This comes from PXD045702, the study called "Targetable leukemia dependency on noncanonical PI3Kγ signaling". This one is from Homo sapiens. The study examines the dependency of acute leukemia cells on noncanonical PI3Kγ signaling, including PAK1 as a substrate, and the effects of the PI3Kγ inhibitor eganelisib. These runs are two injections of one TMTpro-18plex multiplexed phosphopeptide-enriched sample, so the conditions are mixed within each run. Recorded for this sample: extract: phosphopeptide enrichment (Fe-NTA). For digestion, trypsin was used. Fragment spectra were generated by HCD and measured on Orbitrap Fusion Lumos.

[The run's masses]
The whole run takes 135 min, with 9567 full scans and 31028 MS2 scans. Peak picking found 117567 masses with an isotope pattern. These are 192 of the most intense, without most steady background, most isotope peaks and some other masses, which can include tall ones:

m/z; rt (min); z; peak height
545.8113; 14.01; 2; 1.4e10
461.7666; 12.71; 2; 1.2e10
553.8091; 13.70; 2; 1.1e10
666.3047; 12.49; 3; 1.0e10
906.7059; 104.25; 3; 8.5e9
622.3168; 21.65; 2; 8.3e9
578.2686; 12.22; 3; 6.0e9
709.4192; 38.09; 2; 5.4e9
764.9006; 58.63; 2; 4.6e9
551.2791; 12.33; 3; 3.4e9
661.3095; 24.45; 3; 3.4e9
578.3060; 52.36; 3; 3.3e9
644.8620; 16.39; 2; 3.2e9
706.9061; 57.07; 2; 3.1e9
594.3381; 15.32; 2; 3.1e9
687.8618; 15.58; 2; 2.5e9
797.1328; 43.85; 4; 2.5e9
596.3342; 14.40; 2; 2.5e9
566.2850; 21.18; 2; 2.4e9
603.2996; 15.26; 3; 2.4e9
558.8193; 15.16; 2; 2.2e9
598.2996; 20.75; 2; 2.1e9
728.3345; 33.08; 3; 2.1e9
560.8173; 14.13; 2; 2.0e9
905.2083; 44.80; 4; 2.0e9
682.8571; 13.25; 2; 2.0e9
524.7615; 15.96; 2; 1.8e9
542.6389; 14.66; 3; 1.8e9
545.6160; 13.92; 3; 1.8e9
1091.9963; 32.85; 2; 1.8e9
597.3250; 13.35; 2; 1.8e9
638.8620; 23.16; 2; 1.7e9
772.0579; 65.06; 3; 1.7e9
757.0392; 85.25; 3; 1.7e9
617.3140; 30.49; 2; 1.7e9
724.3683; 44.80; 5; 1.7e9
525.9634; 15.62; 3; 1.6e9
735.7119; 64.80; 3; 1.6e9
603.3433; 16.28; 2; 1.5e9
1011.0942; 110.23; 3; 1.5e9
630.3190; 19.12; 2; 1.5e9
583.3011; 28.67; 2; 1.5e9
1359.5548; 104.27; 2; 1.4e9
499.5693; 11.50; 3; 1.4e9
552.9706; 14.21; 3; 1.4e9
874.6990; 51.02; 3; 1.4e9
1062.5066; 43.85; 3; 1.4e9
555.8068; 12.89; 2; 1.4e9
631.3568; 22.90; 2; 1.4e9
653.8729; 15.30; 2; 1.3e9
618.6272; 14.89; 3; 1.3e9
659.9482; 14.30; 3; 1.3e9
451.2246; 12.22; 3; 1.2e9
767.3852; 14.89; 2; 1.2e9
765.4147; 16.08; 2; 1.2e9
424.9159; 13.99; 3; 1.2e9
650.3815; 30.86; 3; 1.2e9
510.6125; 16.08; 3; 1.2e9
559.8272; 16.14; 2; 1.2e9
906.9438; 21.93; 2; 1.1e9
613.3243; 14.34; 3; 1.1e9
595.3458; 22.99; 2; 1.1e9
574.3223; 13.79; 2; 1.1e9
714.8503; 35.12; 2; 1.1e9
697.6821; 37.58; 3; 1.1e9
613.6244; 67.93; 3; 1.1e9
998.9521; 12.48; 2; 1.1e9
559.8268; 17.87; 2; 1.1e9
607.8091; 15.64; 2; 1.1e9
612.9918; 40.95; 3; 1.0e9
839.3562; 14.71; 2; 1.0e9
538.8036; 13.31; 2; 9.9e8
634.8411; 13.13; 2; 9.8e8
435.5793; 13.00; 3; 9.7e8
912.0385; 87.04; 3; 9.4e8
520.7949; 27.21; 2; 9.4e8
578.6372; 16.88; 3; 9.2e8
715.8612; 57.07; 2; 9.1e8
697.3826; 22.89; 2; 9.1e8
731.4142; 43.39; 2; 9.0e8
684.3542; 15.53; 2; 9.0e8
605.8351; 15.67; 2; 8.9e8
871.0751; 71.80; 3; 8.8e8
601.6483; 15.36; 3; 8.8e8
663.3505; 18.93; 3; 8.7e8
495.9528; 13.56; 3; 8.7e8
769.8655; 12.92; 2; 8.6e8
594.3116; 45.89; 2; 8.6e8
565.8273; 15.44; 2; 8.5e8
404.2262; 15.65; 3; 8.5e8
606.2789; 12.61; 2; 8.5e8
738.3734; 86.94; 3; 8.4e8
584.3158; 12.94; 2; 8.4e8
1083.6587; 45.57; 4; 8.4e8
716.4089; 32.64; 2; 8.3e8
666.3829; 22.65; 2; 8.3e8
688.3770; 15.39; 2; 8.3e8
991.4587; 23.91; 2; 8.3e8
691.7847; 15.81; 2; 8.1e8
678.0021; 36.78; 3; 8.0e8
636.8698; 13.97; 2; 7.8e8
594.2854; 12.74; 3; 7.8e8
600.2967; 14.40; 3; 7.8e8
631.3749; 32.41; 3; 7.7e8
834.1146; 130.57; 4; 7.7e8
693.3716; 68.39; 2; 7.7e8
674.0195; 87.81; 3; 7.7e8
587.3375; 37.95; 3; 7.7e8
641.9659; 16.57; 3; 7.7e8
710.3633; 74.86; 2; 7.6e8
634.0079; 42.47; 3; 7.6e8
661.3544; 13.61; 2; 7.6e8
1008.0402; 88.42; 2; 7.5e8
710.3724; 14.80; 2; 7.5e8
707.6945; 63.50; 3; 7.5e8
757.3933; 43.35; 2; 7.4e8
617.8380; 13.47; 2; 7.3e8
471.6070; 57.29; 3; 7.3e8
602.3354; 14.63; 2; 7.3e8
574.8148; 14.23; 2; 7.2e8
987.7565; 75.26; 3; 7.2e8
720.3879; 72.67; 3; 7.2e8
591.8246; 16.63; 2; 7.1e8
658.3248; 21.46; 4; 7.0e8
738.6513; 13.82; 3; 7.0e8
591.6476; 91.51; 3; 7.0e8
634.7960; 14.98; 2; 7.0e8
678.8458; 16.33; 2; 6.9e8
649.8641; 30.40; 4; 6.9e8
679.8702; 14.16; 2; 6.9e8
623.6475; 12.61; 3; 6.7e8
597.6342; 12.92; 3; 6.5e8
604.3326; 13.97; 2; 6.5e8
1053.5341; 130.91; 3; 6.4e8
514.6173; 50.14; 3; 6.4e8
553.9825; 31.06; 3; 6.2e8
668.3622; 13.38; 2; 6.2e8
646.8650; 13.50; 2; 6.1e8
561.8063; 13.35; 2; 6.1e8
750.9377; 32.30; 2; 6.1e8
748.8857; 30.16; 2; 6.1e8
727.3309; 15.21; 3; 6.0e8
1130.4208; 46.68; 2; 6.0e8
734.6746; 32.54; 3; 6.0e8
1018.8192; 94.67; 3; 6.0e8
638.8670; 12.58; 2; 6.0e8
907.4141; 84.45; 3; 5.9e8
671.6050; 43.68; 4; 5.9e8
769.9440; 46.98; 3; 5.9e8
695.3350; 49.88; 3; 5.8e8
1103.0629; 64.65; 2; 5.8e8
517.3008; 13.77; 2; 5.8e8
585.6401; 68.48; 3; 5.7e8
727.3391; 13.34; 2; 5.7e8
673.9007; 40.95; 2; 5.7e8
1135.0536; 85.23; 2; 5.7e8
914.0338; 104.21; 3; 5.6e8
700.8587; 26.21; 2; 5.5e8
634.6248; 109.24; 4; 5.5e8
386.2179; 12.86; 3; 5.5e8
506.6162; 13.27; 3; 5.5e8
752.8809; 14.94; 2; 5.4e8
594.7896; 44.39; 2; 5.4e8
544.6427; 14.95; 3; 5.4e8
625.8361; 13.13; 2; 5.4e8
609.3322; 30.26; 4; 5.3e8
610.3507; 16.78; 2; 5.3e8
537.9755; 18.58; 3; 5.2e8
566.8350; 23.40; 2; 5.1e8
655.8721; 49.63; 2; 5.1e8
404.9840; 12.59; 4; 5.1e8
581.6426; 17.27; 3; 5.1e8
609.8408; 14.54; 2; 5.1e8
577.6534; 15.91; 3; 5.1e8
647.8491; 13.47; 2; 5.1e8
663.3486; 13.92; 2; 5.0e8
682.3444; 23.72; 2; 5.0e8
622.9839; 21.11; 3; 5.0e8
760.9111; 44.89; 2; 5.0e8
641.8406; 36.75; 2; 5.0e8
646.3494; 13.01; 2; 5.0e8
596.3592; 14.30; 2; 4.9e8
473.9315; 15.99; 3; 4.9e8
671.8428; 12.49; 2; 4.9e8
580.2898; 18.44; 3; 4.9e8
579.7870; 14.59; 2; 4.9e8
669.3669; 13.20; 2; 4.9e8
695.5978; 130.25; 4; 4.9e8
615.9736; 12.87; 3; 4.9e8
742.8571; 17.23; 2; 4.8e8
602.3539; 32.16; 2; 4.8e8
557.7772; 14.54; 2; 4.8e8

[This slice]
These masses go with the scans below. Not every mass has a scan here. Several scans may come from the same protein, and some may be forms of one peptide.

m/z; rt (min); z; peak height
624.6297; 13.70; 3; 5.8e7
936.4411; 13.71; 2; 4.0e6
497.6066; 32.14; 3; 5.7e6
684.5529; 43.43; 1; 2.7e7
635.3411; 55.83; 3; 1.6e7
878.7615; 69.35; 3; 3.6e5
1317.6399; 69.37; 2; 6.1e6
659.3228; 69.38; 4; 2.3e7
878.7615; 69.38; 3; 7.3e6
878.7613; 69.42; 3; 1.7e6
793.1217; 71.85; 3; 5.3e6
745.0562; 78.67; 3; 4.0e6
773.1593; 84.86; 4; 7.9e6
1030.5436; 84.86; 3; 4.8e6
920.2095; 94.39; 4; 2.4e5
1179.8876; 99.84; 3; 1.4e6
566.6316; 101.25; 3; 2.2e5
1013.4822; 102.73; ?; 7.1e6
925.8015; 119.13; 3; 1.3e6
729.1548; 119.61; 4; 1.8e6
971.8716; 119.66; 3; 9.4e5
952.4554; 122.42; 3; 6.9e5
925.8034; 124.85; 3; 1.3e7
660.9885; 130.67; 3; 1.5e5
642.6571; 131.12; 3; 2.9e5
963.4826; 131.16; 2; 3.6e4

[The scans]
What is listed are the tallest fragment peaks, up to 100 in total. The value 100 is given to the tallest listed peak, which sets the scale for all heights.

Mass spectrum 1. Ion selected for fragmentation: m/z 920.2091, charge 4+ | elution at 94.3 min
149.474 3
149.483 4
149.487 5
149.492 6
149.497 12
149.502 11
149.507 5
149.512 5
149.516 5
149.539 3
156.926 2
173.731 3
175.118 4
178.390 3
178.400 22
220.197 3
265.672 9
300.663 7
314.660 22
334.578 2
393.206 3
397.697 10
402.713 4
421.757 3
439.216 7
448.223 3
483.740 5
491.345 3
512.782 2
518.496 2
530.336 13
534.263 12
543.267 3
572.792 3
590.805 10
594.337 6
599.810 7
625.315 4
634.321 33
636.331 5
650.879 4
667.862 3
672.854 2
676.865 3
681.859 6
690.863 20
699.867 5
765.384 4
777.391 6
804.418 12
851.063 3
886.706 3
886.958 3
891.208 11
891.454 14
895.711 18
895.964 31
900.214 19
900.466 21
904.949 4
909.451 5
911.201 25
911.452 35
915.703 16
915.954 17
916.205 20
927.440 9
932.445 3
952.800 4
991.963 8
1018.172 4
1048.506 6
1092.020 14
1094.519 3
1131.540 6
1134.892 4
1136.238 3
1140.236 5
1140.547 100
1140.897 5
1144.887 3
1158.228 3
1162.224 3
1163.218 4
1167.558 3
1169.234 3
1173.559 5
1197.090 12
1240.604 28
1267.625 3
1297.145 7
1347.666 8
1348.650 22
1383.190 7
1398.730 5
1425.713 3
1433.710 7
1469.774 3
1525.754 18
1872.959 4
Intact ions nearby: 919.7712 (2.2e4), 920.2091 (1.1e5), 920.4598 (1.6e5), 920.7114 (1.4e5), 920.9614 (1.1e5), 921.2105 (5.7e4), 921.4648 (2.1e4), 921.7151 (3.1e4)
Assignments: 175.12 [y1] | 636.33 [y6] | 804.42 [y8] | 402.71 [y8^2] | 891.45 [y9] | 1348.65 [y13] | 927.44 [y17^2] | 991.96 [y18^2] | 1048.51 [y19^2] | 1092.02 [y20^2] | 1140.55 [y21^2] | 1197.09 [y22^2] | 1240.60 [y23^2] | 1297.15 [y24^2] | 1347.67 [y25^2] | 1383.19 [y26^2] | 1433.71 [y27^2] | 1525.75 [y29^2] | 314.66 [b2^2] | 543.27 [b7^2] | 599.81 [b8^2] | 1398.73 [b10] | 699.87 [b10^2] | 777.39 [b18^3] | 1131.54 [y21-H2O^2] | 530.34 [b2-H3PO4] | 265.67 [b2-H3PO4^2] | 397.70 [b4-H2O^2] | 448.22 [b5-H2O^2] | 483.74 [b6-H2O^2] | 534.26 [b7-H2O^2] | 590.81 [b8-H2O^2] | 1267.63 [b9-H2O] | 594.34 [b9-H3PO4^2] | 634.32 [b9-H2O^2] | 650.88 [b10-H3PO4^2] | 690.86 [b10-H2O^2] | 895.71 [precursor-H3PO4^4] | 915.70 [precursor-H2O^4] | 915.95 [precursor-NH3^4] | 895.96 [precursor-H3PO4^4 M+1] | 916.21 [precursor-NH3^4 M+1]
Peptide: (tmtpro)-RS(ph)PSTATLSLPSLEAYRDPSC(cam)LSPASSLSSR, probability 98%

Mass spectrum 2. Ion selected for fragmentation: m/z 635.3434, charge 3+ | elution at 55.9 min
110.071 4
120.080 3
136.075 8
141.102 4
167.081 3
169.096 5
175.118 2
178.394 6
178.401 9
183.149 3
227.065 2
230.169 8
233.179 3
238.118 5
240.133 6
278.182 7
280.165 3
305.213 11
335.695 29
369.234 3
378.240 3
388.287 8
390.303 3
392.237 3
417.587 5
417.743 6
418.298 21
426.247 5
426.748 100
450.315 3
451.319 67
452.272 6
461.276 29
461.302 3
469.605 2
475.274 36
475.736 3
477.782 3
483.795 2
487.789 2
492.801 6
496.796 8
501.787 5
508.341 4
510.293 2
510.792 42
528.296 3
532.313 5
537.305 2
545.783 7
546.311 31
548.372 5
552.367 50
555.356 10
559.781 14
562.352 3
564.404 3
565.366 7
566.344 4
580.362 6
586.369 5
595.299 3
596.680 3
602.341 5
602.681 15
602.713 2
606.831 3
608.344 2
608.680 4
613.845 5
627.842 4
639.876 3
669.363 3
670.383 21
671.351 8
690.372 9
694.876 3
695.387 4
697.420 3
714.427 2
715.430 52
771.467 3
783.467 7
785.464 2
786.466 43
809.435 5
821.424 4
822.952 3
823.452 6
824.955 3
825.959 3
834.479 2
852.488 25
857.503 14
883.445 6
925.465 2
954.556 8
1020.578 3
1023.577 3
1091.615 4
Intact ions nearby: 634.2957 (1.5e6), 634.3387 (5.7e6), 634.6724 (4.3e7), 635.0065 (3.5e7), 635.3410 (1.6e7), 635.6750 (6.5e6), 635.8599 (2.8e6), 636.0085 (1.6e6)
Assignments: 451.32 [y1] | 552.37 [y2] | 715.43 [y3] | 786.47 [y4] | 857.50 [y5] | 954.56 [y6] | 477.78 [y6^2] | 418.30 [b1] | 555.36 [b2] | 278.18 [b2^2] | 670.38 [b3] | 335.70 [b3^2] | 783.47 [b4] | 392.24 [b4^2] | 475.74 [b5^2] | 559.78 [b7^2] | 595.30 [b8^2] | 697.42 [y3-H2O] | 1023.58 [y7-H3PO4] | 694.88 [y10-H3PO4^2] | 852.49 [b5-H3PO4] | 426.75 [b5-H3PO4^2] | 475.27 [b6-H3PO4^2] | 1020.58 [b7-H3PO4] | 510.79 [b7-H3PO4^2] | 1091.62 [b8-H3PO4] | 546.31 [b8-H3PO4^2] | 627.84 [b9-H3PO4^2] | 390.30 [a1] | 602.68 [precursor-H3PO4^3] | 141.10 [int. PA-CO] | 169.10 [int. PA] | 240.13 [int. PAA] | 110.07 [immonium H] | 136.08 [immonium Y] | 305.21 [cleaved tag]
Peptide: (tmtpro)-LHDLS(ph)PAAYTK(tmtpro), probability 99%

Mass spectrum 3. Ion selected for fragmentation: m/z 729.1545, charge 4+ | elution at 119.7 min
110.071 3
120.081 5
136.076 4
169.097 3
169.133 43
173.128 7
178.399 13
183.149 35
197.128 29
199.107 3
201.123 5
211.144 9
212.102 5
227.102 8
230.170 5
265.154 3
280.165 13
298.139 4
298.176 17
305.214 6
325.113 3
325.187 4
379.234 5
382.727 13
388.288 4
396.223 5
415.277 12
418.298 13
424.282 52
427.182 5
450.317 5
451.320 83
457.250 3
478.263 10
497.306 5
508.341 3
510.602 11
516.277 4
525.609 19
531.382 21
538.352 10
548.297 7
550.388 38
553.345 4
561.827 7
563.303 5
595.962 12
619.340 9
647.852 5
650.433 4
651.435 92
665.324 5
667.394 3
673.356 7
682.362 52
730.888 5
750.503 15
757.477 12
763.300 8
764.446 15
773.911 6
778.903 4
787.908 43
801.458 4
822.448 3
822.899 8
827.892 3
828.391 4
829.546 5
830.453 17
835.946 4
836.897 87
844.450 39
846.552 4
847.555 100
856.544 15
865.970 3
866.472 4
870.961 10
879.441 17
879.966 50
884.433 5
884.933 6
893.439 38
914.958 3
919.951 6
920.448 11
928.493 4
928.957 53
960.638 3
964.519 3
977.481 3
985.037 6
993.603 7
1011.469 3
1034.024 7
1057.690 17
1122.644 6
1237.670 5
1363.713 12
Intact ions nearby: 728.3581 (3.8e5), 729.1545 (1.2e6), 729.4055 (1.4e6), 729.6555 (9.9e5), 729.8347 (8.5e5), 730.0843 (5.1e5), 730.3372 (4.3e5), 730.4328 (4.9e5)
Assignments: 451.32 [y1] | 550.39 [y2] | 651.44 [y3] | 750.50 [y4] | 847.56 [y5] | 424.28 [y5^2] | 960.64 [y6] | 1057.69 [y7] | 418.30 [b1] | 531.38 [b2] | 757.48 [b4] | 856.54 [b5] | 993.60 [b6] | 497.31 [b6^2] | 1122.64 [b7] | 561.83 [b7^2] | 1237.67 [b8] | 619.34 [b8^2] | 647.85 [b9^2] | 836.90 [b12^2] | 893.44 [b13^2] | 928.96 [b14^2] | 977.48 [b15^2] | 1034.02 [b16^2] | 829.55 [y5-H2O] | 415.28 [y5-H2O^2] | 801.46 [y12-H2O^2] | 830.45 [y13-NH3^2] | 1363.71 [b10-H3PO4] | 682.36 [b10-H3PO4^2] | 730.89 [b11-H3PO4^2] | 787.91 [b12-H3PO4^2] | 827.89 [b12-H2O^2] | 828.39 [b12-NH3^2] | 844.45 [b13-H3PO4^2] | 884.43 [b13-H2O^2] | 884.93 [b13-NH3^2] | 879.97 [b14-H3PO4^2] | 919.95 [b14-H2O^2] | 920.45 [b14-NH3^2] | 928.49 [b15-H3PO4^2] | 985.04 [b16-H3PO4^2] | 169.10 [int. AP] | 169.13 [int. PV-CO] | 173.13 [int. VT-CO] | 183.15 [int. LP-CO] | 197.13 [int. PV] | 199.11 [int. PE-CO] | 201.12 [int. VT] | 211.14 [int. LP] | 212.10 [int. PN] | 227.10 [int. PE] | 280.17 [int. PVT-H2O] | 298.18 [int. PVT] | 325.19 [int. PNL] | 379.23 [int. APIP] | 396.22 [int. PNLA] | 110.07 [immonium H] | 305.21 [cleaved tag]
Peptide: (tmtpro)-LLPEVHEDGS(ph)PNLAPIPVTVK(tmtpro), probability 99%

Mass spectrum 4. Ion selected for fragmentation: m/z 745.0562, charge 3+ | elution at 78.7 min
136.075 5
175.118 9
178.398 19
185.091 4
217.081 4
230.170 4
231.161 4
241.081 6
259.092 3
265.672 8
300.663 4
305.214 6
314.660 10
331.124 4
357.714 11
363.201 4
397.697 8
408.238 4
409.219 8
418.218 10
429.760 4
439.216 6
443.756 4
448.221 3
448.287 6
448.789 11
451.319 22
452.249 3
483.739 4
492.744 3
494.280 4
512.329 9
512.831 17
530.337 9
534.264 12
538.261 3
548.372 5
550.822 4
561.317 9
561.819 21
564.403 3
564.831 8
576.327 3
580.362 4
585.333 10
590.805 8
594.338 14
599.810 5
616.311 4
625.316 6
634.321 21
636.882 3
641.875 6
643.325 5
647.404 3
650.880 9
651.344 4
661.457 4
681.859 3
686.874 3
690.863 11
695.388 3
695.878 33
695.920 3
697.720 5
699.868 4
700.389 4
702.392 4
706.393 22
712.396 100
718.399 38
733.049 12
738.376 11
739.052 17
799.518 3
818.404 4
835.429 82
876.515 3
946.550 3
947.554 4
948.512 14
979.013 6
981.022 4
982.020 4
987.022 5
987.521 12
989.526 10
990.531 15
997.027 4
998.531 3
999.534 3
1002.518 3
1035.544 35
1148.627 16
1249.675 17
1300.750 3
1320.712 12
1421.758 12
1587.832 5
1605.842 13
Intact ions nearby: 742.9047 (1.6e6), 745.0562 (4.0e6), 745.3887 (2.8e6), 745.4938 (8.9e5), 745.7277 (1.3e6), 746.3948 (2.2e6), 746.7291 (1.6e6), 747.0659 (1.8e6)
Relative to scan 1, this peptide measures about 1444.66 Da lighter. The peaks in common include that scan's b2^2, b8^2, b10^2 and y1. Shifted by that mass, divided by the ion's charge: scan 1's y21^2 to 418.22 (y7^2 here).
Assignments: 175.12 [y1] | 409.22 [y3] | 538.26 [y4] | 651.34 [y5] | 738.38 [y6] | 835.43 [y7] | 418.22 [y7^2] | 948.51 [y8] | 1035.54 [y9] | 1148.63 [y10] | 1249.68 [y11] | 1320.71 [y12] | 1421.76 [y13] | 1605.84 [y15] | 231.16 [b1^2] | 314.66 [b2^2] | 492.74 [b6^2] | 599.81 [b8^2] | 643.33 [b9^2] | 699.87 [b10^2] | 634.32 [y5-NH3] | 818.40 [y7-NH3] | 1587.83 [y15-H2O] | 530.34 [b2-H3PO4] | 265.67 [b2-H3PO4^2] | 357.71 [b4-H3PO4^2] | 397.70 [b4-H2O^2] | 408.24 [b5-H3PO4^2] | 448.22 [b5-H2O^2] | 443.76 [b6-H3PO4^2] | 483.74 [b6-H2O^2] | 494.28 [b7-H3PO4^2] | 534.26 [b7-H2O^2] | 550.82 [b8-H3PO4^2] | 590.81 [b8-H2O^2] | 594.34 [b9-H3PO4^2] | 1300.75 [b10-H3PO4] | 650.88 [b10-H3PO4^2] | 690.86 [b10-H2O^2] | 712.40 [precursor-H3PO4^3] | 739.05 [precursor-H2O^3] | 185.09 [int. PS] | 136.08 [immonium Y] | 305.21 [cleaved tag]
Peptide: (tmtpro)-RS(ph)PSTATLSLPSLEAYR, probability 99%

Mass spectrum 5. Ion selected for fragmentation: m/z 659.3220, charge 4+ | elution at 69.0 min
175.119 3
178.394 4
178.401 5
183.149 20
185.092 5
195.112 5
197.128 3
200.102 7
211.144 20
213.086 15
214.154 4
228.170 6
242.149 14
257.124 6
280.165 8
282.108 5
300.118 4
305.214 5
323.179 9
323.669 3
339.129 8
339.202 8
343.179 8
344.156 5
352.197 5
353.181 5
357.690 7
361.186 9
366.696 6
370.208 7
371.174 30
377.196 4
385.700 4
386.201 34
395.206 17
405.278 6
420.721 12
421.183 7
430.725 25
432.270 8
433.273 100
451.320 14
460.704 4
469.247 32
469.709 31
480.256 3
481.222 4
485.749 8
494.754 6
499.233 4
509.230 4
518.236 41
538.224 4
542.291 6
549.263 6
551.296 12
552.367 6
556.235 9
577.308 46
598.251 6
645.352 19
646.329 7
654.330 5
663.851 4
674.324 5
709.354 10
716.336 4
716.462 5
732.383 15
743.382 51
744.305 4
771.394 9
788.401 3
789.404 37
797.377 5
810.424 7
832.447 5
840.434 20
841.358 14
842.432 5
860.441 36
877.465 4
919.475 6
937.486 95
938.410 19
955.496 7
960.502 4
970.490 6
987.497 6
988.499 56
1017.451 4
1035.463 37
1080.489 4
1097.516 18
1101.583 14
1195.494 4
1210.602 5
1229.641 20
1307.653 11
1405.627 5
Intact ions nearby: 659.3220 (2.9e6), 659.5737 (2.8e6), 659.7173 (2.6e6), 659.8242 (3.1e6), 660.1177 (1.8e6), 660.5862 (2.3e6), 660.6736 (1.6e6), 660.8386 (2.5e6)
Assignments: 175.12 [y1] | 480.26 [y4] | 577.31 [y5] | 744.31 [y6] | 841.36 [y7] | 421.18 [y7^2] | 938.41 [y8] | 469.71 [y8^2] | 1035.46 [y9] | 518.24 [y9^2] | 1195.49 [y10] | 598.25 [y10^2] | 1405.63 [y12] | 433.27 [b1] | 645.35 [b3] | 732.38 [b4] | 789.40 [b5] | 860.44 [b6] | 988.50 [b7] | 1101.58 [b8] | 1229.64 [b9] | 646.33 [y6-H3PO4] | 323.67 [y6-H3PO4^2] | 743.38 [y7-H3PO4] | 840.43 [y8-H3PO4] | 420.72 [y8-H3PO4^2] | 460.70 [y8-H2O^2] | 937.49 [y9-H3PO4] | 1017.45 [y9-H2O] | 469.25 [y9-H3PO4^2] | 509.23 [y9-H2O^2] | 1097.52 [y10-H3PO4] | 549.26 [y10-H3PO4^2] | 1210.60 [y11-H3PO4] | 1307.65 [y12-H3PO4] | 654.33 [y12-H3PO4^2] | 771.39 [b5-H2O] | 842.43 [b6-H2O] | 970.49 [b7-H2O] | 405.28 [a1] | 832.45 [a6] | 960.50 [a7] | 183.15 [int. PL-CO] | 185.09 [int. PD-CO] | 195.11 [int. PP] | 200.10 [int. AQ] | 211.14 [int. PL] | 213.09 [int. PD] | 214.15 [int. QI-CO] | 242.15 [int. QI] | 257.12 [int. GAQ] | 282.11 [int. PDS-H2O] | 300.12 [int. PDS] | 339.20 [int. IQP] | 344.16 [int. SGAQ] | 370.21 [int. QIQ] | 371.17 [int. PLC(cam)] | 499.23 [int. QPLC(cam)] | 556.24 [int. PDSGAQ] | 305.21 [cleaved tag]
Peptide: (tmtpro)-QPDSGAQIQPLC(cam)PPPS(ph)PGTFR, probability 99%

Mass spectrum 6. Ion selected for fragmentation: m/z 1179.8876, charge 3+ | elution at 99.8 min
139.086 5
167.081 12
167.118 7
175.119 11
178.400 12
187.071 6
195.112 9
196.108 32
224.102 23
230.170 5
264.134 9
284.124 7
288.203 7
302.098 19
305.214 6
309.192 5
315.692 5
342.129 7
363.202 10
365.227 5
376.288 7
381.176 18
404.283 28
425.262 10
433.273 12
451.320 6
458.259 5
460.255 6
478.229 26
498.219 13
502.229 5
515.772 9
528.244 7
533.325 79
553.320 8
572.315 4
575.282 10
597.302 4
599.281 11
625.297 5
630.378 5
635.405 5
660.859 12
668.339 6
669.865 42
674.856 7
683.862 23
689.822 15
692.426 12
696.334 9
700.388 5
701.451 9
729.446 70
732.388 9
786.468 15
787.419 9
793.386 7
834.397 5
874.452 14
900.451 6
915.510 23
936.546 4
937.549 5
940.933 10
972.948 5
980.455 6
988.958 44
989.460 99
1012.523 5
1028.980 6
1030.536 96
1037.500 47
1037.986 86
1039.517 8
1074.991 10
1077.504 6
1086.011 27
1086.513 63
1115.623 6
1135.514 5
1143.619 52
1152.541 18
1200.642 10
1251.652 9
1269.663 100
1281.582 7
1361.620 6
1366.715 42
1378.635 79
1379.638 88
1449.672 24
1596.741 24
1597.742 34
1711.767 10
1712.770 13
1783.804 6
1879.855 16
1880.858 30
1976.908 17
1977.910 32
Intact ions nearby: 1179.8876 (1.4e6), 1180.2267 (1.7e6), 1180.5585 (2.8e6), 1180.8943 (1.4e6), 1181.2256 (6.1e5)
Assignments: 175.12 [y1] | 288.20 [y2] | 425.26 [y3] | 553.32 [y4] | 700.39 [y5] | 787.42 [y6] | 874.45 [y7] | 1152.54 [y9] | 1281.58 [y10] | 1378.64 [y11] | 689.82 [y11^2] | 1449.67 [y12] | 1596.74 [y13] | 1711.77 [y14] | 1879.86 [y16] | 1976.91 [y17] | 988.96 [y17^2] | 1086.01 [y19^2] | 404.28 [b1] | 533.33 [b2] | 630.38 [b3] | 729.45 [b4] | 786.47 [b5] | 915.51 [b6] | 1030.54 [b7] | 1143.62 [b8] | 1200.64 [b9] | 1135.51 [y9-NH3] | 1361.62 [y11-NH3] | 1028.98 [y18-NH3^2] | 1077.50 [y19-NH3^2] | 1012.52 [b7-H2O] | 1269.66 [b10-H3PO4] | 1366.72 [b11-H3PO4] | 376.29 [a1] | 701.45 [a4] | 1115.62 [a8] | 167.12 [int. PP-CO] | 187.07 [int. GE] | 195.11 [int. PP] | 284.12 [int. PAD] | 302.10 [int. GED] | 342.13 [int. PED] | 363.20 [int. PPPA] | 381.18 [int. PPAD] | 460.26 [int. PPPPA] | 478.23 [int. PPPAD] | 498.22 [int. PVGED] | 502.23 [int. PADFA] | 528.24 [int. PPADF] | 575.28 [int. PPPPAD] | 599.28 [int. PPADFA] | 625.30 [int. PPPADF] | 305.21 [cleaved tag] | 989.46 [y17^2 M+1] | 1086.51 [y19^2 M+1] | 1379.64 [y11 M+1] | 1597.74 [y13 M+1] | 1712.77 [y14 M+1] | 1880.86 [y16 M+1] | 1977.91 [y17 M+1]
Peptide: (tmtpro)-VEPVGEDLGS(ph)PPPPADFAPEDYSSFQHIR, probability 99%

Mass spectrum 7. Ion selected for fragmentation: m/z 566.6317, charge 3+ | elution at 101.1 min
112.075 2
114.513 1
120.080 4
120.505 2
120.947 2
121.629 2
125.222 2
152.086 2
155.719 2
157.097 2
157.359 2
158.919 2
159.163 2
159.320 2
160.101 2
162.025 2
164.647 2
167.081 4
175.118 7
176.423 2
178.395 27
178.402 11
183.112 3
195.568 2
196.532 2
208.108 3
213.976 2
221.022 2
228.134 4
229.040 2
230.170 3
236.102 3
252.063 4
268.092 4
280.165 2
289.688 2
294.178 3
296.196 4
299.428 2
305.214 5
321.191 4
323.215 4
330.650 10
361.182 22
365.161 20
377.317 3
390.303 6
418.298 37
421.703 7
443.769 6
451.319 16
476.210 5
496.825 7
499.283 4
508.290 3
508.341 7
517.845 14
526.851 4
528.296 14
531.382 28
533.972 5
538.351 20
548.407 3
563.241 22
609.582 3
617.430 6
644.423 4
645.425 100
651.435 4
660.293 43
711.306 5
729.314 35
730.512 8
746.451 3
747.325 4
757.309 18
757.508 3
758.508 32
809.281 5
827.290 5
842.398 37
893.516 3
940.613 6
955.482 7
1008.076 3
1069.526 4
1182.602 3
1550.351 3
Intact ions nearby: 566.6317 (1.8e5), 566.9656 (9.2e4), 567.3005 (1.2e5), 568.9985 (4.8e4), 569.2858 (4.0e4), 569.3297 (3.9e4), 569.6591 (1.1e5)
Assignments: 175.12 [y1] | 361.18 [y3] | 476.21 [y4] | 563.24 [y5] | 660.29 [y6] | 330.65 [y6^2] | 827.29 [y7] | 418.30 [b1] | 531.38 [b2] | 645.43 [b3] | 758.51 [b4] | 729.31 [y7-H3PO4] | 809.28 [y7-H2O] | 365.16 [y7-H3PO4^2] | 842.40 [y8-H3PO4] | 421.70 [y8-H3PO4^2] | 955.48 [y9-H3PO4] | 1069.53 [y10-H3PO4] | 1182.60 [y11-H3PO4] | 940.61 [b6-H3PO4] | 390.30 [a1] | 617.43 [a3] | 730.51 [a4] | 533.97 [precursor-H3PO4^3] | 228.13 [int. LN] | 305.21 [cleaved tag]
Peptide: (tmtpro)-ILNLLS(ph)PSDGER, probability 99%

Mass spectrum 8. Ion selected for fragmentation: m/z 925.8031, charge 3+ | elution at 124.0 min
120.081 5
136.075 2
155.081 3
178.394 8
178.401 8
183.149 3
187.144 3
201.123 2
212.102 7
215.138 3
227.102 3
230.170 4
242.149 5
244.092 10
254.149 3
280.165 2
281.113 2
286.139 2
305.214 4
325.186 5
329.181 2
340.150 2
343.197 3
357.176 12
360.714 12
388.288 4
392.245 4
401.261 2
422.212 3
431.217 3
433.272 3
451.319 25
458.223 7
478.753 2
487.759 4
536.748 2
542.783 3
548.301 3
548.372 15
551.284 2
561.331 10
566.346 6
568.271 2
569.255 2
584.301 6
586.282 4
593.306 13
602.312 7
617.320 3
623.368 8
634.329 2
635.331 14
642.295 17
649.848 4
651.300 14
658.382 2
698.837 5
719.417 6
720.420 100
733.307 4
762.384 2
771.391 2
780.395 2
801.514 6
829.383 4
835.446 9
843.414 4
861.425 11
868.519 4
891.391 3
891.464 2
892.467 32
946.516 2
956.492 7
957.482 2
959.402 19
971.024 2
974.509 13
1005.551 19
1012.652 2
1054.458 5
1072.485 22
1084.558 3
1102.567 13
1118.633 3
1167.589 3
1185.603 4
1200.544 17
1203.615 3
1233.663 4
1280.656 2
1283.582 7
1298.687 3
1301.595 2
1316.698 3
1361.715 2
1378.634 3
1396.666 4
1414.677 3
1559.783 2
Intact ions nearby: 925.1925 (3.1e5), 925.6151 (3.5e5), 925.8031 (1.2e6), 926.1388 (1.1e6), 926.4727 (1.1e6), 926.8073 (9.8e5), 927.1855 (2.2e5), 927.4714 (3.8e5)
Assignments: 451.32 [y1] | 566.35 [y2] | 623.37 [y3] | 720.42 [y4] | 360.71 [y4^2] | 835.45 [y5] | 892.47 [y6] | 1005.55 [y7] | 1118.63 [y8] | 1233.66 [y9] | 1361.72 [y10] | 392.25 [b1] | 733.31 [b4] | 959.40 [b6] | 1072.49 [b7] | 1200.54 [b8] | 1301.60 [b9] | 1414.68 [b10] | 548.30 [b3-H2O] | 635.33 [b4-H3PO4] | 861.43 [b6-H3PO4] | 974.51 [b7-H3PO4] | 1102.57 [b8-H3PO4] | 1203.62 [b9-H3PO4] | 1283.58 [b9-H2O] | 1316.70 [b10-H3PO4] | 1396.67 [b10-H2O] | 1559.78 [b12-H3PO4] | 155.08 [int. PG] | 187.14 [int. TL-CO] | 215.14 [int. TL] | 227.10 [int. PE] | 242.15 [int. LQ] | 244.09 [int. QD] | 286.14 [int. LGD] | 325.19 [int. LQT-H2O] | 343.20 [int. LQT] | 357.18 [int. LQD] | 458.22 [int. TLQD] | 305.21 [cleaved tag]
Peptide: (tmtpro)-SSSS(ph)PELQTLQDILGDPGDK(tmtpro), probability 60%; (tmtpro)-SSS(ph)SPELQTLQDILGDPGDK(tmtpro), probability 25%; (tmtpro)-SS(ph)SSPELQTLQDILGDPGDK(tmtpro), probability 15%
The site of the modification is ambiguous.

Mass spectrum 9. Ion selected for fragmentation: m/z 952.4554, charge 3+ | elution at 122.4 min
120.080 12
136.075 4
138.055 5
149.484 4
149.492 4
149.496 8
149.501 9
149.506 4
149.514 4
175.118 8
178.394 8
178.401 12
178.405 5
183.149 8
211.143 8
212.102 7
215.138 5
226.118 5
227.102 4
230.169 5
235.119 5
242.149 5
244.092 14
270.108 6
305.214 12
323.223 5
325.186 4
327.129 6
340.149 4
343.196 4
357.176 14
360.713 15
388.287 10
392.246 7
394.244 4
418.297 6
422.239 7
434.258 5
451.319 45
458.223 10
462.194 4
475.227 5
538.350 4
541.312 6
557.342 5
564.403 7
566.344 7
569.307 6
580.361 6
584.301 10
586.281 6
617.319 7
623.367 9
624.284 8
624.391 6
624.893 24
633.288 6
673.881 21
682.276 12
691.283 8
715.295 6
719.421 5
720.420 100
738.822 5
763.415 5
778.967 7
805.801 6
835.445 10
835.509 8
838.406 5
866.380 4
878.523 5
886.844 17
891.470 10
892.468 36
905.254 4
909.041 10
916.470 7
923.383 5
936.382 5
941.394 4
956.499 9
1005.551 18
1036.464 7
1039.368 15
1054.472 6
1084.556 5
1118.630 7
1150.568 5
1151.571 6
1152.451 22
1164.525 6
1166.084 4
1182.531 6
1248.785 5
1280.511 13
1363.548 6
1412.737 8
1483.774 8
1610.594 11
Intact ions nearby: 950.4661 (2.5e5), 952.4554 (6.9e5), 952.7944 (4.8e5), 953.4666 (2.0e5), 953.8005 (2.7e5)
Assignments: 451.32 [y1] | 566.34 [y2] | 623.37 [y3] | 720.42 [y4] | 360.71 [y4^2] | 835.45 [y5] | 892.47 [y6] | 1005.55 [y7] | 1118.63 [y8] | 392.25 [b1] | 1039.37 [b6] | 1152.45 [b7] | 1280.51 [b8] | 715.30 [b4-H3PO4] | 941.39 [b6-H3PO4] | 1054.47 [b7-H3PO4] | 1182.53 [b8-H3PO4] | 1363.55 [b9-H2O] | 270.11 [int. GDP] | 325.19 [int. LQT-H2O] | 327.13 [int. GDPG] | 343.20 [int. LQT] | 357.18 [int. LQD] | 458.22 [int. TLQD] | 305.21 [cleaved tag]
Peptide: (tmtpro)-SSS(ph)S(ph)PELQTLQDILGDPGDK(tmtpro), probability 45%; (tmtpro)-SS(ph)SS(ph)PELQTLQDILGDPGDK(tmtpro), probability 40%; (tmtpro)-SS(ph)S(ph)SPELQTLQDILGDPGDK(tmtpro), probability 10%
The site of the modification is ambiguous.

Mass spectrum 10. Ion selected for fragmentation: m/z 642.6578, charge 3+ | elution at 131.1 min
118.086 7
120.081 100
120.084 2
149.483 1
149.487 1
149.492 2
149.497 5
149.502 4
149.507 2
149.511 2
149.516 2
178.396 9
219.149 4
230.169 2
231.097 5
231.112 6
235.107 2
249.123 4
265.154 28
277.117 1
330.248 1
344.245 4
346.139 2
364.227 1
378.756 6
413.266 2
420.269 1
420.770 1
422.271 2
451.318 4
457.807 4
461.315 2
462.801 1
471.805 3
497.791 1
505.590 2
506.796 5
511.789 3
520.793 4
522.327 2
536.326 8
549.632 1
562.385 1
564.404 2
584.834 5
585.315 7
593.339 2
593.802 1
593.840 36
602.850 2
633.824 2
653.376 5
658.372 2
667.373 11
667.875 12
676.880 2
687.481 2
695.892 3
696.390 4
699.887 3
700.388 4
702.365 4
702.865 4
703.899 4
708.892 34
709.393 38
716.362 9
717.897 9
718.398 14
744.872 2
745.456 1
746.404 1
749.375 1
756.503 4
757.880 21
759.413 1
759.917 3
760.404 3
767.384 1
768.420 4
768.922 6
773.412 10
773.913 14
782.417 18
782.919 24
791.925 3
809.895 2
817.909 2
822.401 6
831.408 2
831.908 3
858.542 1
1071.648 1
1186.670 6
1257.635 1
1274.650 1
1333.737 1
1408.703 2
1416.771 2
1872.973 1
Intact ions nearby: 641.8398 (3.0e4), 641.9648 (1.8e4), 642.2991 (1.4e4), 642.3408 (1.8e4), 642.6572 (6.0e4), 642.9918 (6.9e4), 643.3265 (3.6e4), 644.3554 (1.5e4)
Assignments: 118.09 [y1] | 265.15 [y2] | 461.32 [b1] | 687.48 [b3] | 344.25 [b3^2] | 520.79 [b6^2] | 585.32 [b7^2] | 716.36 [b9^2] | 831.41 [b11^2] | 756.50 [b4-H3PO4] | 378.76 [b4-H3PO4^2] | 422.27 [b5-H3PO4^2] | 471.81 [b6-H3PO4^2] | 511.79 [b6-H2O^2] | 1071.65 [b7-H3PO4] | 536.33 [b7-H3PO4^2] | 1186.67 [b8-H3PO4] | 593.84 [b8-H3PO4^2] | 633.82 [b8-H2O^2] | 1333.74 [b9-H3PO4] | 667.37 [b9-H3PO4^2] | 717.90 [b10-H3PO4^2] | 757.88 [b10-H2O^2] | 782.42 [b11-H3PO4^2] | 822.40 [b11-H2O^2] | 231.10 [int. TE] | 231.11 [int. FT-H2O] | 249.12 [int. FT] | 277.12 [int. EF] | 120.08 [immonium F] | 667.88 [b9-H3PO4^2 M+1] | 718.40 [b10-H3PO4^2 M+1] | 782.92 [b11-H3PO4^2 M+1] | 831.91 [b11^2 M+1]
Peptide: (tmtpro)-RLIS(ph)SVEDFTEFV, probability 90%; (tmtpro)-RLISS(ph)VEDFTEFV, probability 10%
The site of the modification is ambiguous.

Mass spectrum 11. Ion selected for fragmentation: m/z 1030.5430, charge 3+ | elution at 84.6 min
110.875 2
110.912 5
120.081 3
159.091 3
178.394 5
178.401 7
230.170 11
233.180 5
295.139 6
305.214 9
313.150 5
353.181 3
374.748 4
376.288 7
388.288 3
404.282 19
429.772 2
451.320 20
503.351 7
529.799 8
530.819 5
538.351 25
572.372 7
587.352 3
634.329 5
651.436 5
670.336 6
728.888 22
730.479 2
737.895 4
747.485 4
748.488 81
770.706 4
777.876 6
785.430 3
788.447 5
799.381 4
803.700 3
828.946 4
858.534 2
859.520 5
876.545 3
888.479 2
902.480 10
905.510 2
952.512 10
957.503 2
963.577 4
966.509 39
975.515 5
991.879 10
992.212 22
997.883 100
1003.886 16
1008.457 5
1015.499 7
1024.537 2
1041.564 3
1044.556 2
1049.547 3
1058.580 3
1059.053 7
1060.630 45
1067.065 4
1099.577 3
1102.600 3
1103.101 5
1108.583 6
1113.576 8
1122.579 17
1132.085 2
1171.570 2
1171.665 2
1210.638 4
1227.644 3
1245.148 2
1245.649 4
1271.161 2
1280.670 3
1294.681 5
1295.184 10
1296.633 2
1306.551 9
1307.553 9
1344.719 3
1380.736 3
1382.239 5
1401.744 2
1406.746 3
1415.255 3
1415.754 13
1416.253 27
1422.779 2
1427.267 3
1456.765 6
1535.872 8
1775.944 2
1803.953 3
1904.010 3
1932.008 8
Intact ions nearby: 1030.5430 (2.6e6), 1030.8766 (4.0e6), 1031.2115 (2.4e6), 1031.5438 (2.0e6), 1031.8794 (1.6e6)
Assignments: 451.32 [y1] | 538.35 [y2] | 651.44 [y3] | 748.49 [y4] | 374.75 [y4^2] | 876.55 [y5] | 963.58 [y6] | 1060.63 [y7] | 530.82 [y7^2] | 1422.78 [y10] | 1535.87 [y11] | 1102.60 [y18^2] | 1210.64 [y20^2] | 404.28 [b1] | 503.35 [b2] | 777.88 [b12^2] | 1015.50 [b16^2] | 1171.57 [b19^2] | 730.48 [y4-H2O] | 858.53 [y5-H2O] | 859.52 [y5-NH3] | 429.77 [y5-H2O^2] | 1171.67 [y8-NH3] | 1245.15 [y21-H3PO4^2] | 1294.68 [y22-H3PO4^2] | 572.37 [b3-H3PO4] | 788.45 [b5-H3PO4] | 902.48 [b7-H3PO4] | 1058.58 [b8-H3PO4] | 529.80 [b8-H3PO4^2] | 1456.77 [b12-H3PO4] | 728.89 [b12-H3PO4^2] | 785.43 [b13-H3PO4^2] | 828.95 [b14-H3PO4^2] | 1803.95 [b15-H3PO4] | 1932.01 [b16-H3PO4] | 966.51 [b16-H3PO4^2] | 1122.58 [b19-H3PO4^2] | 1227.64 [b21-H3PO4^2] | 1271.16 [b22-H3PO4^2] | 376.29 [a1] | 997.88 [precursor-H3PO4^3] | 1024.54 [precursor-H2O^3] | 295.14 [int. QPS-H2O] | 313.15 [int. QPS] | 120.08 [immonium F] | 305.21 [cleaved tag] | 1103.10 [y18^2 M+1] | 1245.65 [y21-H3PO4^2 M+1] | 1295.18 [y22-H3PO4^2 M+1]
Peptide: (tmtpro)-VVS(ph)SEGGRPSVDLSFQPSQPLSK(tmtpro), probability 98%

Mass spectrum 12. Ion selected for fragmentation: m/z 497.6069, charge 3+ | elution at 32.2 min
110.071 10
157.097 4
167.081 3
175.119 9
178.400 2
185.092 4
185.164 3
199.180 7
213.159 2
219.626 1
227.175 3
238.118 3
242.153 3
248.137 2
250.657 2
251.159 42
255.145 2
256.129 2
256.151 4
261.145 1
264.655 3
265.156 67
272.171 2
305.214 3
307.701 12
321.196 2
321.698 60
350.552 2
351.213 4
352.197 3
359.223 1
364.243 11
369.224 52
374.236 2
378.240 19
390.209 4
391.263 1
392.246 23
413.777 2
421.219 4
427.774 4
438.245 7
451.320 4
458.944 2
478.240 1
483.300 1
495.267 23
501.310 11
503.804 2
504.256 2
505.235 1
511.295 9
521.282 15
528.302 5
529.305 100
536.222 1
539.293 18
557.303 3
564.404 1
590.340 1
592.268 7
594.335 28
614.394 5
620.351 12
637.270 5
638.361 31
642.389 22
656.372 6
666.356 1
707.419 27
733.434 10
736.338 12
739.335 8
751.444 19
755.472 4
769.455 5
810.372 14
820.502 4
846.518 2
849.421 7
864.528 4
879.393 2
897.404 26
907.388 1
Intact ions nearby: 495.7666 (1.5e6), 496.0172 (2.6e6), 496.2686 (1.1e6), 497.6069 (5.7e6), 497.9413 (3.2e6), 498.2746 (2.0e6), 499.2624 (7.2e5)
Assignments: 175.12 [y1] | 272.17 [y2] | 369.22 [y3] | 536.22 [y4] | 637.27 [y5] | 736.34 [y6] | 849.42 [y7] | 392.25 [b1] | 529.31 [b2] | 265.16 [b2^2] | 642.39 [b3] | 321.70 [b3^2] | 755.47 [b4] | 378.24 [b4^2] | 427.77 [b5^2] | 255.15 [y2-NH3] | 351.21 [y3-H2O] | 352.20 [y3-NH3] | 438.25 [y4-H3PO4] | 219.63 [y4-H3PO4^2] | 539.29 [y5-H3PO4] | 638.36 [y6-H3PO4] | 751.44 [y7-H3PO4] | 864.53 [y8-H3PO4] | 511.30 [b2-H2O] | 256.15 [b2-H2O^2] | 501.31 [a2] | 614.39 [a3] | 185.16 [int. IV-CO] | 199.18 [int. LI-CO] | 213.16 [int. IV] | 227.18 [int. LI] | 110.07 [immonium H] | 305.21 [cleaved tag]
Peptide: (tmtpro)-SHLIVTS(ph)PPR, probability 99%

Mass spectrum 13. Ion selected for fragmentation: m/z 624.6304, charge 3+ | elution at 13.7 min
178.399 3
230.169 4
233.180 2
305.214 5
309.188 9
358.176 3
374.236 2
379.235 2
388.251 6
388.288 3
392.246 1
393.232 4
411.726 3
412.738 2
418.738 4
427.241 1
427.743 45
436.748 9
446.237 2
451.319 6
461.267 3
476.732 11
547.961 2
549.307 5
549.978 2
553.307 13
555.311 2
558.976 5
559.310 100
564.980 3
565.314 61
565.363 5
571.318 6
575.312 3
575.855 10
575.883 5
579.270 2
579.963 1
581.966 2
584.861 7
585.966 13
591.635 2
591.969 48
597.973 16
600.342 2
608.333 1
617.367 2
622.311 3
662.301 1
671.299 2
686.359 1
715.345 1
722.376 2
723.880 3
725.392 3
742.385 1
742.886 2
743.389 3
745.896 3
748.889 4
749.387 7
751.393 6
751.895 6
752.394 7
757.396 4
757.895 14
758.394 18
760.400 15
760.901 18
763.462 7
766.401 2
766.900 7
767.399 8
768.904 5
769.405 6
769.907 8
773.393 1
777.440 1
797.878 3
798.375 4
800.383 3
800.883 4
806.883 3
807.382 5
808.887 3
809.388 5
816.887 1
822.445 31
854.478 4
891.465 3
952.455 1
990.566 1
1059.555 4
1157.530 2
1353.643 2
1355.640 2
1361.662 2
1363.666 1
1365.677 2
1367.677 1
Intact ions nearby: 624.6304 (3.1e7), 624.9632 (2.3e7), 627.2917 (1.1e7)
Assignments: 451.32 [y1] | 565.36 [y2] | 725.39 [y3] | 822.45 [y4] | 411.73 [y4^2] | 1157.53 [y7] | 579.27 [y7^2] | 392.25 [b1] | 715.35 [b3] | 358.18 [b3^2] | 891.47 [y5-H3PO4] | 446.24 [y5-H3PO4^2] | 1059.56 [y7-H3PO4] | 608.33 [y8-H3PO4^2] | 461.27 [b2-H3PO4] | 617.37 [b3-H3PO4] | 309.19 [b3-H3PO4^2] | 393.23 [b5-H3PO4^2] | 952.46 [b6-H3PO4] | 476.73 [b6-H3PO4^2] | 662.30 [b9-H3PO4^2] | 591.97 [precursor-H3PO4^3] | 305.21 [cleaved tag]
Peptide: (tmtpro)-SS(ph)RPAS(ph)PC(cam)NK(tmtpro), probability 85%; (tmtpro)-S(ph)SRPAS(ph)PC(cam)NK(tmtpro), probability 10%
The site of the modification is ambiguous.

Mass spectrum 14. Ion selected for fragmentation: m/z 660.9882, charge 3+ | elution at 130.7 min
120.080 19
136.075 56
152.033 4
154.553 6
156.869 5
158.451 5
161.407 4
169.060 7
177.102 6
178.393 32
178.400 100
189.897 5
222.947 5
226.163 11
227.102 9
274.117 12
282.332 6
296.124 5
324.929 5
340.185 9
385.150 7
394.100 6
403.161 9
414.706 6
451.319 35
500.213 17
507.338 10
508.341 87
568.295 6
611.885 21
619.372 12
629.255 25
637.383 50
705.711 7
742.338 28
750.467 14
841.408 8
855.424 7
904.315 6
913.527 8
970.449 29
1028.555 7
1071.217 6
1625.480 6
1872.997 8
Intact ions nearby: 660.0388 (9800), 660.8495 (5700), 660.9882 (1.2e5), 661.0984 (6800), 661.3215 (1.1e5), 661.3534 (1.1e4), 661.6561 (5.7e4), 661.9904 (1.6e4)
Assignments: 451.32 [y1] | 226.16 [y1^2] | 508.34 [y2] | 637.38 [y3] | 750.47 [y4] | 913.53 [y5] | 1028.56 [y6] | 619.37 [y3-H2O] | 169.06 [b2-H2O] | 403.16 [b4-H3PO4] | 500.21 [b5-H3PO4] | 629.26 [b6-H3PO4] | 742.34 [b7-H3PO4] | 855.42 [b8-H3PO4] | 970.45 [b9-H3PO4] | 227.10 [int. PE] | 340.19 [int. PEL] | 394.10 [int. S(ph)PE] | 568.30 [int. PELID] | 120.08 [immonium F] | 136.08 [immonium Y]
Peptide: (ac)-SGFS(ph)PELIDYLEGK(tmtpro), probability 75%; (ac)-S(ph)GFSPELIDYLEGK(tmtpro), probability 25%
The site of the modification is ambiguous.

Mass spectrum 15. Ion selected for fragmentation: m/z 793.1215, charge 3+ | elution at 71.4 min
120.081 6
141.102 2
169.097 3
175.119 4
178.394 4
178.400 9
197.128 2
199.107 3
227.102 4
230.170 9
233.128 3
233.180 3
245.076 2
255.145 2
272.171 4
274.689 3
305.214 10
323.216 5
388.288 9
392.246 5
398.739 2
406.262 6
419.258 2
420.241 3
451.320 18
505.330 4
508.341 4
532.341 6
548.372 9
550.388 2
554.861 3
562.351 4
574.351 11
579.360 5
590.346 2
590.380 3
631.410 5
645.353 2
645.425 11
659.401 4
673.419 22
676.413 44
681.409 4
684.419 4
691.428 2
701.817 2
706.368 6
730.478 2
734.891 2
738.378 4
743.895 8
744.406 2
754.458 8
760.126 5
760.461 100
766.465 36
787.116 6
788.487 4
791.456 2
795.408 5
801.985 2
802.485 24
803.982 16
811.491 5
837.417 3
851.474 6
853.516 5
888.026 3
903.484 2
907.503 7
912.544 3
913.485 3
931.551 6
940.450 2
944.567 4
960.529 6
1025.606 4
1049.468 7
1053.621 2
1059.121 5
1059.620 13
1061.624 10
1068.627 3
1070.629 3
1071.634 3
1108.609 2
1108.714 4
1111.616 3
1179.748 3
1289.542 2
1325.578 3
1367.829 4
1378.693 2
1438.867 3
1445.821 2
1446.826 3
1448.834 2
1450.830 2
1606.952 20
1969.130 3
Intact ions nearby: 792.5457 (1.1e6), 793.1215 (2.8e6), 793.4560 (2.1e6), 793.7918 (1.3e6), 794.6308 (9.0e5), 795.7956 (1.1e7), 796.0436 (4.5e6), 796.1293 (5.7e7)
Assignments: 175.12 [y1] | 272.17 [y2] | 579.36 [y5] | 676.41 [y6] | 1108.71 [y7] | 554.86 [y7^2] | 1179.75 [y8] | 590.38 [y8^2] | 1367.83 [y10] | 684.42 [y10^2] | 1438.87 [y11] | 1606.95 [y13] | 803.98 [y13^2] | 853.52 [y14^2] | 392.25 [b1] | 505.33 [b2] | 851.47 [b11^2] | 255.15 [y2-NH3] | 888.03 [y15-H3PO4^2] | 944.57 [y16-H3PO4^2] | 574.35 [b3-H3PO4] | 673.42 [b4-H3PO4] | 912.54 [b7-H3PO4] | 802.49 [b11-H3PO4^2] | 760.46 [precursor-H3PO4^3] | 787.12 [precursor-H2O^3] | 141.10 [int. PA-CO] | 169.10 [int. PA] | 197.13 [int. VP] | 305.21 [cleaved tag]
Peptide: (tmtpro)-SLS(ph)VPAASTAK(tmtpro)PPPLPR, probability 99%

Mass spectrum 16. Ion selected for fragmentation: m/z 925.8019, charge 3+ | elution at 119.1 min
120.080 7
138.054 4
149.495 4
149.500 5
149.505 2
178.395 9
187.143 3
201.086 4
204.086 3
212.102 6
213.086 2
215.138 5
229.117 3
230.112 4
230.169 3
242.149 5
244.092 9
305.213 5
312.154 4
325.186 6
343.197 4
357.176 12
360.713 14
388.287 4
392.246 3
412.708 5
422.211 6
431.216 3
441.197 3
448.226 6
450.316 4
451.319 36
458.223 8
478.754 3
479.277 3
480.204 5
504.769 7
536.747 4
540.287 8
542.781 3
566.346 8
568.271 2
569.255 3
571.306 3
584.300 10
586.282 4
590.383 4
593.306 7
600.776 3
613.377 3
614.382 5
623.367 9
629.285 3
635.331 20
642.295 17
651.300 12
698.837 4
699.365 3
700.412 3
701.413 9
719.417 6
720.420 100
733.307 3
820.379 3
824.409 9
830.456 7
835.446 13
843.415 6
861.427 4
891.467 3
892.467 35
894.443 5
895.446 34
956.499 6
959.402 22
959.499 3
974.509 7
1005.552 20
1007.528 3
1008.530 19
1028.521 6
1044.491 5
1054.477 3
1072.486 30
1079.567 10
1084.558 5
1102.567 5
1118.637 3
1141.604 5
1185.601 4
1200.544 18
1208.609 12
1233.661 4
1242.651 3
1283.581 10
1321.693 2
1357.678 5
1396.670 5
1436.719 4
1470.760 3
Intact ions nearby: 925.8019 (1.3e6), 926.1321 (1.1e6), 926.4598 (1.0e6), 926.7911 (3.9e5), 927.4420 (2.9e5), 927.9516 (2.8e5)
Assignments: 451.32 [y1] | 566.35 [y2] | 623.37 [y3] | 720.42 [y4] | 360.71 [y4^2] | 835.45 [y5] | 892.47 [y6] | 1005.55 [y7] | 1118.64 [y8] | 1233.66 [y9] | 392.25 [b1] | 479.28 [b2] | 733.31 [b4] | 959.40 [b6] | 1072.49 [b7] | 1200.54 [b8] | 635.33 [b4-H3PO4] | 861.43 [b6-H3PO4] | 974.51 [b7-H3PO4] | 1054.48 [b7-H2O] | 1102.57 [b8-H3PO4] | 1283.58 [b9-H2O] | 1396.67 [b10-H2O] | 1044.49 [a7] | 187.14 [int. TL-CO] | 212.10 [int. QT-H2O] | 213.09 [int. DP] | 215.14 [int. TL] | 229.12 [int. DI] | 230.11 [int. QT] | 242.15 [int. LQ] | 244.09 [int. QD] | 325.19 [int. LQT-H2O] | 343.20 [int. LQT] | 357.18 [int. LQD] | 458.22 [int. TLQD] | 305.21 [cleaved tag]
Peptide: (tmtpro)-SSSS(ph)PELQTLQDILGDPGDK(tmtpro), probability 65%; (tmtpro)-SSS(ph)SPELQTLQDILGDPGDK(tmtpro), probability 30%
The site of the modification is ambiguous.

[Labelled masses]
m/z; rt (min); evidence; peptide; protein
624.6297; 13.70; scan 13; (tmtpro)-SS(ph)RPAS(ph)PC(cam)NK(tmtpro) (site uncertain); NFATC1
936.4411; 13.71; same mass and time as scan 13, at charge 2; (tmtpro)-SS(ph)RPAS(ph)PC(cam)NK(tmtpro) (site uncertain); NFATC1
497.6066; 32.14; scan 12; (tmtpro)-SHLIVTS(ph)PPR; ZNF395
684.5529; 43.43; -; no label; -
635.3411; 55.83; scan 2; (tmtpro)-LHDLS(ph)PAAYTK(tmtpro); NFATC1
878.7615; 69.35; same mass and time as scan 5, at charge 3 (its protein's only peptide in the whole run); (tmtpro)-QPDSGAQIQPLC(cam)PPPS(ph)PGTFR; NIBAN3 (or a close relative) (rests on one peptide)
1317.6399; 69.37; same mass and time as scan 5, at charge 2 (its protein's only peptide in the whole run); (tmtpro)-QPDSGAQIQPLC(cam)PPPS(ph)PGTFR; NIBAN3 (or a close relative) (rests on one peptide)
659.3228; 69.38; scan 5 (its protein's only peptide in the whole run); (tmtpro)-QPDSGAQIQPLC(cam)PPPS(ph)PGTFR; NIBAN3 (or a close relative) (rests on one peptide)
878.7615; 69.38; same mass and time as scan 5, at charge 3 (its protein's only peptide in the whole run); (tmtpro)-QPDSGAQIQPLC(cam)PPPS(ph)PGTFR; NIBAN3 (or a close relative) (rests on one peptide)
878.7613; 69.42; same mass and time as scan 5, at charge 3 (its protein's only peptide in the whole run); (tmtpro)-QPDSGAQIQPLC(cam)PPPS(ph)PGTFR; NIBAN3 (or a close relative) (rests on one peptide)
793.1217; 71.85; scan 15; (tmtpro)-SLS(ph)VPAASTAK(tmtpro)PPPLPR; TSC2
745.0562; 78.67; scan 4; (tmtpro)-RS(ph)PSTATLSLPSLEAYR; NFATC1
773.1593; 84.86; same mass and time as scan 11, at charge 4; (tmtpro)-VVS(ph)SEGGRPSVDLSFQPSQPLSK(tmtpro); TSC2
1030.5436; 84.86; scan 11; (tmtpro)-VVS(ph)SEGGRPSVDLSFQPSQPLSK(tmtpro); TSC2
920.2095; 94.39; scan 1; (tmtpro)-RS(ph)PSTATLSLPSLEAYRDPSC(cam)LSPASSLSSR; NFATC1
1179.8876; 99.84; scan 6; (tmtpro)-VEPVGEDLGS(ph)PPPPADFAPEDYSSFQHIR; NFATC1
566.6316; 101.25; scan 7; (tmtpro)-ILNLLS(ph)PSDGER; GTF3C3
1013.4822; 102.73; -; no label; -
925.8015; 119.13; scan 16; (tmtpro)-SSSS(ph)PELQTLQDILGDPGDK(tmtpro) (site uncertain); TSC2
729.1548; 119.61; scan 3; (tmtpro)-LLPEVHEDGS(ph)PNLAPIPVTVK(tmtpro); NFATC1
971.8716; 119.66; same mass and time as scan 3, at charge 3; (tmtpro)-LLPEVHEDGS(ph)PNLAPIPVTVK(tmtpro); NFATC1
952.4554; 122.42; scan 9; (tmtpro)-SSS(ph)S(ph)PELQTLQDILGDPGDK(tmtpro) (site uncertain); TSC2
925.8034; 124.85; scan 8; (tmtpro)-SSSS(ph)PELQTLQDILGDPGDK(tmtpro) (site uncertain); TSC2
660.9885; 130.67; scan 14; (ac)-SGFS(ph)PELIDYLEGK(tmtpro) (site uncertain); GTF3C3
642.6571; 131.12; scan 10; (tmtpro)-RLIS(ph)SVEDFTEFV (site uncertain); TSC2
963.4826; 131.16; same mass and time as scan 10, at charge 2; (tmtpro)-RLIS(ph)SVEDFTEFV (site uncertain); TSC2

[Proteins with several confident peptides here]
- Scans 1, 2, 3, 4, 6 and 13: 6 peptides of Nuclear factor of activated T-cells, cytoplasmic 1 (NFATC1, O95644). These scans cover residues 150-180, 256-265, 350-378, 768-778 and 894-914 of its 943 residues.
- Scans 7 and 14: 2 peptides of General transcription factor 3C polypeptide 3 (GTF3C3, Q9Y5Q9). These scans cover residues 2-15 and 277-288 of its 886 residues.
- Scans 8, 9, 10, 11, 15 and 16: 4 peptides of Tuberin (TSC2, P49815). These scans cover residues 1252-1268, 1362-1404 and 1795-1807 of its 1807 residues.